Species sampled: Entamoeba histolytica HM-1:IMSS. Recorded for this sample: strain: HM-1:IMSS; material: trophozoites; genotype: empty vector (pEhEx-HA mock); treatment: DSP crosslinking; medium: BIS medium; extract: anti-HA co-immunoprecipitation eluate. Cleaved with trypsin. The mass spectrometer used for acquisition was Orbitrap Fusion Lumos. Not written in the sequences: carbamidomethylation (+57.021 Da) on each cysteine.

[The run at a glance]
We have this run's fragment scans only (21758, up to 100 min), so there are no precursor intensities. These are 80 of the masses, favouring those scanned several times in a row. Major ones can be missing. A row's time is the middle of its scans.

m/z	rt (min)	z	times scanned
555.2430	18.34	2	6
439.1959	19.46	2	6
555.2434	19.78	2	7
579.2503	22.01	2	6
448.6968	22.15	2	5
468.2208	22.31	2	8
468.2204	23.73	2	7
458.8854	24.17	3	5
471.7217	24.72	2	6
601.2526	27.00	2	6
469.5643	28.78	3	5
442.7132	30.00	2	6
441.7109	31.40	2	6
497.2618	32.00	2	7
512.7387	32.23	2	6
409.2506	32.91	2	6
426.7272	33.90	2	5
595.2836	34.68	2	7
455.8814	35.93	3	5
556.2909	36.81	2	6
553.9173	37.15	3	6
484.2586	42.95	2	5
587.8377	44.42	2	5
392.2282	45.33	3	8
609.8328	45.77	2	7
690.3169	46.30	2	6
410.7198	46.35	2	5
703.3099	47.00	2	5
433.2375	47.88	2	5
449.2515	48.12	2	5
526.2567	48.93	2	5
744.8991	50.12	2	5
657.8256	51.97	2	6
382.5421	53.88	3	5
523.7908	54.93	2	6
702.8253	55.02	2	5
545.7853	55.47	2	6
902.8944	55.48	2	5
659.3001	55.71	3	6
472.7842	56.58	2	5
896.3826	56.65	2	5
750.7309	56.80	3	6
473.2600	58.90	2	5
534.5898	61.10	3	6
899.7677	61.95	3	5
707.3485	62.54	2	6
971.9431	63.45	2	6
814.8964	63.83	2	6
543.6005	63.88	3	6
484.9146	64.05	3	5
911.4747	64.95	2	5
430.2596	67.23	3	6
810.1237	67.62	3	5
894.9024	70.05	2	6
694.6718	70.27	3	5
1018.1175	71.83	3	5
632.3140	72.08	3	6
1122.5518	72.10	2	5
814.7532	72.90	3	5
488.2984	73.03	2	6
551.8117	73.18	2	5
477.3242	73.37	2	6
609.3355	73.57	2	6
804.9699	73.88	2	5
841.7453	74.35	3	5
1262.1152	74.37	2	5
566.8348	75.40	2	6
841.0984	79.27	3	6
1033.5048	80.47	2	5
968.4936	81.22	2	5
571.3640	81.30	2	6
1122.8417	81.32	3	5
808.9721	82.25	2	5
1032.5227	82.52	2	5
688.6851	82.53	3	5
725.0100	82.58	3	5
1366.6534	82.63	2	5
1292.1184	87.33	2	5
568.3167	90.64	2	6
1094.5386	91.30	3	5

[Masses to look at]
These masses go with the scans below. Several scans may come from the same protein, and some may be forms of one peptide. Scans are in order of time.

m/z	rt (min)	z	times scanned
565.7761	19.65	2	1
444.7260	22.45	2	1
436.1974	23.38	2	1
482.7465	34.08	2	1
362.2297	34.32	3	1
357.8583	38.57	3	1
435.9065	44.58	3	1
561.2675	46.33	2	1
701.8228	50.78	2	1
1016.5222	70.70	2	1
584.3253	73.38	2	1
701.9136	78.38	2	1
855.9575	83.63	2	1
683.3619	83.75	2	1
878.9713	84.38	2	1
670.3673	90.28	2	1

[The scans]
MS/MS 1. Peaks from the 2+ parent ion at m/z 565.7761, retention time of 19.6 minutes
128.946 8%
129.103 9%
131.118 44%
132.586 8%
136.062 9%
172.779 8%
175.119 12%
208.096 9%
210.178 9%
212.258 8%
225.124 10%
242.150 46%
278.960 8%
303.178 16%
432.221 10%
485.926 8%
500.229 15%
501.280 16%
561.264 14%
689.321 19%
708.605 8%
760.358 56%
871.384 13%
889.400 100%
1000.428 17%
Sequence: LQEAQEEQR
Confidence: 99%
Not ruled out: -
Source protein: peptidylprolyl isomerase (EHI_178850, C4LUU9)
Matched peaks:
* 175.119 = y1
* 225.124 = b2-NH3
* 242.150 = b2
* 303.178 = y2
* 432.221 = y3
* 500.229 = y8-H2O^2
* 561.264 = y4
* 689.321 = y5
* 760.358 = y6
* 871.384 = y7-H2O
* 889.400 = y7
* 1000.428 = y8-NH3

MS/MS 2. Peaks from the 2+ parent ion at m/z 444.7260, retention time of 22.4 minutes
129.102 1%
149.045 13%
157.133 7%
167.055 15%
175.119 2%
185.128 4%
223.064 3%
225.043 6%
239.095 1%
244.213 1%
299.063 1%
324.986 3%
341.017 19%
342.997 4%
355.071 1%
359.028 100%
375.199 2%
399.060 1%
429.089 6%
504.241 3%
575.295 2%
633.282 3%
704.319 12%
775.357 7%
Sequence: LAAEEAER
Confidence: 99%
Not ruled out: -
Source protein: Uncharacterized protein (EHI_067260, C4MA84)
Matched peaks:
* 157.133 = a2
* 175.119 = y1
* 185.128 = b2
* 375.199 = y3
* 504.241 = y4
* 633.282 = y5
* 704.319 = y6
* 775.357 = y7

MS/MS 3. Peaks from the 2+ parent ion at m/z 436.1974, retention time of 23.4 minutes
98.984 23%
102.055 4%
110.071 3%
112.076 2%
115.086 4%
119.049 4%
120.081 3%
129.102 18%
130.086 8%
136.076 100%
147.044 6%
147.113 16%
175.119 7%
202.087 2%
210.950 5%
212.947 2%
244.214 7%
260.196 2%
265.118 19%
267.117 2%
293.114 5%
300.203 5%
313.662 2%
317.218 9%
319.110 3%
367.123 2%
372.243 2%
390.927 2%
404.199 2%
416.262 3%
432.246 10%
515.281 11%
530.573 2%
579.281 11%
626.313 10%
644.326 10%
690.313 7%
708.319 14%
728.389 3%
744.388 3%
Sequence: YEM(ox)N(deam)GIK
Confidence: 99%
Not ruled out: -
Source protein: peptidylprolyl isomerase (EHI_178850, C4LUU9)
Matched peaks:
* 102.055 = imm. E
* 129.102 = y1-H2O
* 130.086 = y1-NH3
* 136.076 = imm. Y
* 147.113 = y1
* 260.196 = y2
* 265.118 = a2
* 293.114 = b2
* 317.218 = y3
* 404.199 = p-CH4SO^2
* 432.246 = y4
* 515.281 = y5-CH4SO
* 579.281 = y5
* 644.326 = y6-CH4SO
* 690.313 = y6-H2O
* 708.319 = y6

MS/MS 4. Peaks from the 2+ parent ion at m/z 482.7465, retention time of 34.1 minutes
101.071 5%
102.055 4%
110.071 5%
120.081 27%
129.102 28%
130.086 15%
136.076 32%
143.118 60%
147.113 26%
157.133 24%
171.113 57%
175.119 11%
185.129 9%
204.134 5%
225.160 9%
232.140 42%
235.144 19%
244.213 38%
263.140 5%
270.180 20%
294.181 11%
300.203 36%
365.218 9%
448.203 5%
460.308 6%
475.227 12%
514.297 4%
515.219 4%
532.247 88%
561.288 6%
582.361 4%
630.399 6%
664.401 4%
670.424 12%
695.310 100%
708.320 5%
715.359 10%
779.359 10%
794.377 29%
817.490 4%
Sequence: GIVYGGADGR
Confidence: 99%
Not ruled out: -
Source protein: WD domain containing protein (EHI_118780, C4LYM6)
Matched peaks:
* 136.076 = imm. Y
* 143.118 = a2
* 171.113 = b2
* 175.119 = y1
* 232.140 = y2
* 235.144 = int VY-CO
* 263.140 = int VY
* 270.180 = b3
* 475.227 = y5
* 515.219 = y6-NH3
* 532.247 = y6
* 695.310 = y7
* 794.377 = y8

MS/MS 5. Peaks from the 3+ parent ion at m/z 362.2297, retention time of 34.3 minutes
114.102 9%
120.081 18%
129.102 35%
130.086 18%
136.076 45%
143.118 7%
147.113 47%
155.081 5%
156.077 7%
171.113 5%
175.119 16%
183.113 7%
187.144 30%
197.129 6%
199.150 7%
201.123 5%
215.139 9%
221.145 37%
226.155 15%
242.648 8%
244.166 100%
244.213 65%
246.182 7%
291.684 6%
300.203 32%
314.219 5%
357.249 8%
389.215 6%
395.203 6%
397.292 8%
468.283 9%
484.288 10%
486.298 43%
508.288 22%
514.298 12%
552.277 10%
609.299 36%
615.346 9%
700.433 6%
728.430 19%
Sequence: IASLTLKNPK
Confidence: 90%
Not ruled out: -
Source protein: Uncharacterized protein (EHI_177020, C4LY27)
Matched peaks:
* 129.102 = y1-H2O
* 130.086 = y1-NH3
* 147.113 = y1
* 226.155 = y2-H2O
* 244.166 = y2
* 291.684 = y5-NH3^2
* 300.203 = y5^2
* 468.283 = b5-H2O
* 486.298 = b5
* 700.433 = y6

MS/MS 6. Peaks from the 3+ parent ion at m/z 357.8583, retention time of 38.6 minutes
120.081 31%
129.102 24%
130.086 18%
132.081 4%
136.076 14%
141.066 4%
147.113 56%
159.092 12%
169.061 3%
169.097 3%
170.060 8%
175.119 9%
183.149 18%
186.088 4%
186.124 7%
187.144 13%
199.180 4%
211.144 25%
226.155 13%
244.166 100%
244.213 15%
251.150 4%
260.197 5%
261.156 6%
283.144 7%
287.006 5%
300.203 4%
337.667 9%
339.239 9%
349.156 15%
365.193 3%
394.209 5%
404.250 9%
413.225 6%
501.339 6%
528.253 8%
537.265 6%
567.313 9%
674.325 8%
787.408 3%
Sequence: ANVLHFENK
Confidence: 99%
Not ruled out: -
Source protein: WD domain containing protein (EHI_118780, C4LYM6)
Matched peaks:
* 120.081 = imm. F
* 129.102 = y1-H2O
* 130.086 = y1-NH3
* 147.113 = y1
* 169.061 = b2-NH3
* 186.088 = b2
* 261.156 = y2
* 337.667 = y5^2
* 394.209 = y6^2
* 537.265 = y4
* 674.325 = y5
* 787.408 = y6

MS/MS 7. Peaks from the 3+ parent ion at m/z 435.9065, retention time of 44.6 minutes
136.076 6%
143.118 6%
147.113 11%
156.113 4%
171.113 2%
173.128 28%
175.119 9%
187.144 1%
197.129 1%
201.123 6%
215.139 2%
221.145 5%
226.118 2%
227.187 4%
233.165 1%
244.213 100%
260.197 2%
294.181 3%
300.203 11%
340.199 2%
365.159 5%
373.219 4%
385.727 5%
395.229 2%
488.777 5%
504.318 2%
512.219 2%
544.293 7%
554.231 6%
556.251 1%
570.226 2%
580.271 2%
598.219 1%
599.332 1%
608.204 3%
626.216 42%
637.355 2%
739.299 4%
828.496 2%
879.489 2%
Sequence: SIEPNKEITFK
Confidence: 99%
Not ruled out: -
Source protein: peptidylprolyl isomerase (EHI_178850, C4LUU9)
Matched peaks:
* 147.113 = y1
* 173.128 = a2
* 201.123 = b2
* 294.181 = y2
* 340.199 = int PNK
* 395.229 = y3
* 488.777 = y8^2
* 544.293 = y9-H2O^2
* 637.355 = y5
* 879.489 = y7

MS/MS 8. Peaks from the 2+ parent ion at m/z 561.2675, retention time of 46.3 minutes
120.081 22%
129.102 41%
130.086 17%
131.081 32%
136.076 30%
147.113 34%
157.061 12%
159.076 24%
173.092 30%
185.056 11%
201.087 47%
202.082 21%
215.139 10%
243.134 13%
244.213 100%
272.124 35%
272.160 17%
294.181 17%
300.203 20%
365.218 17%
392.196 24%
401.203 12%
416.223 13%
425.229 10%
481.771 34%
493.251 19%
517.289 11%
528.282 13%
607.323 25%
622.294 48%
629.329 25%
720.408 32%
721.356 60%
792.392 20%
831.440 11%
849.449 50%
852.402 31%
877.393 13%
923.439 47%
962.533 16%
Sequence: SNQYTYAFK
Confidence: 99%
Not ruled out: -
Source protein: WD domain containing protein (EHI_118780, C4LYM6)
Matched peaks:
* 120.081 = imm. F
* 129.102 = y1-H2O
* 130.086 = y1-NH3
* 136.076 = imm. Y
* 147.113 = y1
* 185.056 = b2-NH3
* 202.082 = b2
* 294.181 = y2
* 365.218 = y3
* 528.282 = y4
* 629.329 = y5
* 792.392 = y6
Likely interfering peptide: AEAMVEFNGR [z=2] - b2 201.087, b3 272.124, y4 493.251, y5 622.294, y7 852.402, y8 923.439

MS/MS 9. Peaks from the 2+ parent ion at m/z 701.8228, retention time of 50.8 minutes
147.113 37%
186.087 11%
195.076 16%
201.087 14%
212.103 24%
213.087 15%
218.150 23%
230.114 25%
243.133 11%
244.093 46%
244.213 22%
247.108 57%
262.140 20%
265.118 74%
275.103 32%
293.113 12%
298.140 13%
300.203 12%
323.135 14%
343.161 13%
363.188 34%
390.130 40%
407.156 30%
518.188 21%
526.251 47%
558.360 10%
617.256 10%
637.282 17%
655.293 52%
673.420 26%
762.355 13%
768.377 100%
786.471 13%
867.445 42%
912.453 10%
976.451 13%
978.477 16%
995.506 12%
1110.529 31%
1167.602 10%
Sequence: EYDQVIEYTDK
Confidence: 99%
Not ruled out: -
Source protein: peptidylprolyl isomerase (EHI_178850, C4LUU9)
Matched peaks:
* 147.113 = y1
* 243.133 = int IE
* 244.093 = int DQ
* 262.140 = y2
* 265.118 = a2
* 275.103 = b2-H2O
* 293.113 = b2
* 343.161 = int DQV
* 363.188 = y3
* 390.130 = b3-H2O
* 407.156 = int YDQ
* 518.188 = b4-H2O
* 526.251 = y4
* 617.256 = b5-H2O
* 637.282 = y5-H2O
* 655.293 = y5
* 768.377 = y6
* 867.445 = y7
* 978.477 = y8-NH3
* 995.506 = y8
* 1110.529 = y9

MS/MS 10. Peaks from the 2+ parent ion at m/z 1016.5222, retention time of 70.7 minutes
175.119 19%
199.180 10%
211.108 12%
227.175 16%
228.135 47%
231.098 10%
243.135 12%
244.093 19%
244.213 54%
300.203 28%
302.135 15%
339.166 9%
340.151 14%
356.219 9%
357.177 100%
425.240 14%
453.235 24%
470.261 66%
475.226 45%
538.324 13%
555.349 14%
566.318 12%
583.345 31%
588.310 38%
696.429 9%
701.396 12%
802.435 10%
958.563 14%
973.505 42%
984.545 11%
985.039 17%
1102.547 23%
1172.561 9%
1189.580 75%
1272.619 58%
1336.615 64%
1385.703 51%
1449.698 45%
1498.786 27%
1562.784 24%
Sequence: LNELLIM(ox)SEGNTILGNER
Confidence: 99%
Not ruled out: -
Source protein: Uncharacterized protein (EHI_019070, C4M8A0)
Matched peaks:
* 175.119 = y1
* 199.180 = int LL-CO
* 211.108 = b2-NH3
* 227.175 = int LL
* 228.135 = b2
* 243.135 = int EL
* 244.093 = int NE
* 339.166 = b3-H2O
* 340.151 = b3-NH3
* 356.219 = int ELL
* 357.177 = b3
* 453.235 = b4-NH3
* 470.261 = b4
* 475.226 = y4
* 555.349 = a5
* 566.318 = b5-NH3
* 583.345 = b5
* 588.310 = y5
* 696.429 = b6
* 701.396 = y6
* 802.435 = y7
* 973.505 = y9
* 1102.547 = y10
* 1172.561 = y11-NH3
* 1189.580 = y11
* 1272.619 = y12-CH4SO
* 1336.615 = y12
* 1385.703 = y13-CH4SO
* 1449.698 = y13
* 1498.786 = y14-CH4SO
* 1562.784 = y14

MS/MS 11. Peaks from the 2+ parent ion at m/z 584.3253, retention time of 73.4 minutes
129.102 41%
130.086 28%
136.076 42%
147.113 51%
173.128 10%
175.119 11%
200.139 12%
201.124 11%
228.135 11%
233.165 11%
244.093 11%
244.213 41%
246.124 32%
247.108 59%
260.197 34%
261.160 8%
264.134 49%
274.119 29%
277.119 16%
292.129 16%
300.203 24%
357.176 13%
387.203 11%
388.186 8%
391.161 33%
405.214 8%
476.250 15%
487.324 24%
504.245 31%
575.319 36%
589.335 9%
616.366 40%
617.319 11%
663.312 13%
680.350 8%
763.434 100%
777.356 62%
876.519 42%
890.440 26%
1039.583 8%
Sequence: QYIFENILK
Confidence: 99%
Not ruled out: -
Source protein: Uncharacterized protein (EHI_019070, C4M8A0)
Matched peaks:
* 129.102 = y1-H2O
* 130.086 = y1-NH3
* 136.076 = imm. Y
* 147.113 = y1
* 200.139 = int NI-CO
* 228.135 = int NI
* 233.165 = int IF-CO
* 244.093 = int EN
* 260.197 = y2
* 261.160 = int IF
* 264.134 = a2
* 274.119 = b2-H2O
* 277.119 = int FE
* 292.129 = b2
* 357.176 = int ENI
* 387.203 = b3-H2O
* 388.186 = b3-NH3
* 391.161 = int FEN
* 405.214 = b3
* 487.324 = y4
* 504.245 = int IFEN
* 575.319 = p-H2O^2
* 616.366 = y5
* 663.312 = b5-H2O
* 763.434 = y6
* 777.356 = b6-H2O
* 876.519 = y7
* 890.440 = b7-H2O
* 1039.583 = y8

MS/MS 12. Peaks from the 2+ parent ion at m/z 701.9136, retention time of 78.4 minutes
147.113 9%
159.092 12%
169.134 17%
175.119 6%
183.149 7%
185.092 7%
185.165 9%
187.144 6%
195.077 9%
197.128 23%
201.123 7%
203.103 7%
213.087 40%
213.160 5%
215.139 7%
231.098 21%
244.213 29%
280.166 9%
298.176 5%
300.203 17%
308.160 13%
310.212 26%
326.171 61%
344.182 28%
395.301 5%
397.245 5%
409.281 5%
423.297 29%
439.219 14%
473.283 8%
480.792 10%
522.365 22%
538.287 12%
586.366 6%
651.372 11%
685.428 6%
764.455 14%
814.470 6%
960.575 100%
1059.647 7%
Sequence: ETLVPVILVYEK
Confidence: 99%
Not ruled out: -
Source protein: Uncharacterized protein (EHI_019070, C4M8A0)
Matched peaks:
* 147.113 = y1
* 169.134 = int VP-CO
* 185.165 = int LV-CO
* 187.144 = int TL-CO
* 197.128 = int VP
* 203.103 = a2
* 213.087 = b2-H2O
* 213.160 = int LV
* 215.139 = int TL
* 231.098 = b2
* 310.212 = int LVP
* 326.171 = b3-H2O
* 344.182 = b3
* 409.281 = int LVPV
* 423.297 = int PVIL
* 439.219 = y3
* 480.792 = y8^2
* 522.365 = int PVILV
* 538.287 = y4
* 651.372 = y5
* 685.428 = int PVILVY
* 764.455 = y6
* 960.575 = y8
* 1059.647 = y9

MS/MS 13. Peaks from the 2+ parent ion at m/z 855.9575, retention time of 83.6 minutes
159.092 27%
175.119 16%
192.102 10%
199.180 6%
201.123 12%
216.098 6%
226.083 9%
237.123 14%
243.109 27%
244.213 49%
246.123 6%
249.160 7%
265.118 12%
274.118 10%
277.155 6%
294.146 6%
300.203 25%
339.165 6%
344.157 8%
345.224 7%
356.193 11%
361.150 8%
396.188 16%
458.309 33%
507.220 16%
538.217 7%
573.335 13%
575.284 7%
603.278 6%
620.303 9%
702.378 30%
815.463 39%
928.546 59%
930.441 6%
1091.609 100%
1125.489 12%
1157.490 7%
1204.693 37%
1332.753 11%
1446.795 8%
Sequence: YTNQLYLIEDLGLR
Confidence: 99%
Not ruled out: -
Source protein: Uncharacterized protein (EHI_019070, C4M8A0)
Matched peaks:
* 175.119 = y1
* 216.098 = int TN
* 237.123 = a2
* 243.109 = int NQ
* 249.160 = int LY-CO
* 265.118 = b2
* 277.155 = int LY
* 344.157 = int TNQ
* 345.224 = y3
* 356.193 = int NQL
* 361.150 = b3-H2O
* 458.309 = y4
* 507.220 = b4
* 573.335 = y5
* 603.278 = b5-NH3
* 620.303 = b5
* 702.378 = y6
* 815.463 = y7
* 928.546 = y8
* 1091.609 = y9
* 1204.693 = y10
* 1332.753 = y11
* 1446.795 = y12

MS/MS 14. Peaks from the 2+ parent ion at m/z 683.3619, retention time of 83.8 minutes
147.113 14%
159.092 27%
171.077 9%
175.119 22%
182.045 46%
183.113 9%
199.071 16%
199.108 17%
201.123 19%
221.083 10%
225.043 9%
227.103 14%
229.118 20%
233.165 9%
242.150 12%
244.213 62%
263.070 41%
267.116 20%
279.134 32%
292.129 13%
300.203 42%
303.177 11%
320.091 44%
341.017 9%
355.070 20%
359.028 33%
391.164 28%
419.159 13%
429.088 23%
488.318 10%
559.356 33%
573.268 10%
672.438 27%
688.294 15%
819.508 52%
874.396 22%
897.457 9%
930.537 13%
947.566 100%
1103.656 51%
Sequence: DM(ox)GVQFIASLIR
Confidence: 99%
Not ruled out: -
Source protein: Uncharacterized protein (EHI_019070, C4M8A0)
Matched peaks:
* 175.119 = y1
* 183.113 = int SL-H2O
* 199.071 = b2-CH4SO
* 201.123 = int SL
* 263.070 = b2
* 320.091 = b3
* 391.164 = a4
* 419.159 = b4
* 488.318 = y4
* 559.356 = y5
* 672.438 = y6
* 819.508 = y7
* 930.537 = y8-NH3
* 947.566 = y8
* 1103.656 = y10

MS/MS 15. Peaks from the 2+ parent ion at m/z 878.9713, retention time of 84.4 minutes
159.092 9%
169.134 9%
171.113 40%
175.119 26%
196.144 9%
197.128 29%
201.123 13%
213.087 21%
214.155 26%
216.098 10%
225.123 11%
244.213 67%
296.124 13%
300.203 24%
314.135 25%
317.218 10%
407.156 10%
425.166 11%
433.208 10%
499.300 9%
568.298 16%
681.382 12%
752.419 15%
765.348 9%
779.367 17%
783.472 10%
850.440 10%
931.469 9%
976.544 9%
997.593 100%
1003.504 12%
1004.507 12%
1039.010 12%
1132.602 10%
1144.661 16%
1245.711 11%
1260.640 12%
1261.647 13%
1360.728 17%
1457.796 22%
Sequence: AVEPDTFPIDELIAVK
Confidence: 90%
Not ruled out: -
Source protein: Uncharacterized protein (EHI_067260, C4MA84)
Matched peaks:
* 171.113 = b2
* 296.124 = int PDT-H2O
* 314.135 = int PDT
* 317.218 = y3
* 499.300 = y9^2
* 568.298 = int PIDEL
* 681.382 = int PIDELI
* 997.593 = y9
* 1144.661 = y10
* 1245.711 = y11
* 1360.728 = y12
* 1457.796 = y13

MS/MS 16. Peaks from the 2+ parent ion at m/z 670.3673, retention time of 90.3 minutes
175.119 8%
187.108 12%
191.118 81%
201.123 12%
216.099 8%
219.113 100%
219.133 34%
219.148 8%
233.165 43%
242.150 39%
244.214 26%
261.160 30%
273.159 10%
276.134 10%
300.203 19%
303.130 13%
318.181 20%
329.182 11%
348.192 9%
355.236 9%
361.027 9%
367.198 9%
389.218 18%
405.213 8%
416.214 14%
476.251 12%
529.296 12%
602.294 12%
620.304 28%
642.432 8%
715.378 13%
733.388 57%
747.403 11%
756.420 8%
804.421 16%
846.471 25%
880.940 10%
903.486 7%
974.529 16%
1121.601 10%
Sequence: AFVSSQILQFLS
Confidence: 99%
Not ruled out: -
Source protein: Proteasome assembly chaperone 3 (EHI_109930, B1N3K8)
Matched peaks:
* 187.108 = int VS
* 191.118 = a2
* 201.123 = y2-H2O
* 216.099 = int SQ
* 219.113 = b2
* 219.133 = y2
* 233.165 = int FL-CO
* 242.150 = int QI
* 261.160 = int FL
* 276.134 = int QF
* 303.130 = int SSQ
* 318.181 = b3
* 329.182 = int SQI
* 348.192 = y3-H2O
* 355.236 = int QIL
* 389.218 = int LQF
* 405.213 = b4
* 416.214 = int SSQI
* 476.251 = y4-H2O
* 602.294 = b6-H2O
* 620.304 = b6
* 715.378 = b7-H2O
* 733.388 = b7
* 846.471 = b8
* 974.529 = b9
* 1121.601 = b10

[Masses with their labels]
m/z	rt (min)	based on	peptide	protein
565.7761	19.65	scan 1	LQEAQEEQR	peptidylprolyl isomerase (C4LUU9)
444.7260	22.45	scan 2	LAAEEAER	Uncharacterized protein (C4MA84)
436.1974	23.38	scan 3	YEM(ox)N(deam)GIK	peptidylprolyl isomerase (C4LUU9)
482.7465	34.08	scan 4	GIVYGGADGR	WD domain containing protein (C4LYM6)
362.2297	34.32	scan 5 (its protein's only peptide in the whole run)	IASLTLKNPK	Uncharacterized protein (C4LY27) (rests on one peptide)
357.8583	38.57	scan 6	ANVLHFENK	WD domain containing protein (C4LYM6)
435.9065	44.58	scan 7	SIEPNKEITFK	peptidylprolyl isomerase (C4LUU9)
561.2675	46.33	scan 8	SNQYTYAFK	WD domain containing protein (C4LYM6)
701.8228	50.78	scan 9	EYDQVIEYTDK	peptidylprolyl isomerase (C4LUU9)
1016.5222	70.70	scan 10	LNELLIM(ox)SEGNTILGNER	Uncharacterized protein (C4M8A0)
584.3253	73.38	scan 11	QYIFENILK	Uncharacterized protein (C4M8A0)
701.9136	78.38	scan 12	ETLVPVILVYEK	Uncharacterized protein (C4M8A0)
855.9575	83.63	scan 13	YTNQLYLIEDLGLR	Uncharacterized protein (C4M8A0)
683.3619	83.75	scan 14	DM(ox)GVQFIASLIR	Uncharacterized protein (C4M8A0)
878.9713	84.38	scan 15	AVEPDTFPIDELIAVK	Uncharacterized protein (C4MA84)
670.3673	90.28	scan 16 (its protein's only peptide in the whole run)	AFVSSQILQFLS	Proteasome assembly chaperone 3 (B1N3K8) (rests on one peptide)

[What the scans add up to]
- Scans 1, 3, 7 and 9: 4 peptides of peptidylprolyl isomerase (EHI_178850, C4LUU9). These scans cover residues 141-151, 239-249, 296-302 and 336-344 of its 394 residues.
- Scans 2 and 15: 2 peptides of Uncharacterized protein (EHI_067260, C4MA84). These scans cover residues 129-136 and 377-392 of its 399 residues.
- Scans 4, 6 and 8: 3 peptides of WD domain containing protein (EHI_118780, C4LYM6). These scans cover residues 208-235 of its 341 residues.
- Scans 10, 11, 12, 13 and 14: 5 peptides of Uncharacterized protein (EHI_019070, C4M8A0). These scans cover residues 246-257, 340-353, 395-403 and 647-676 of its 1189 residues.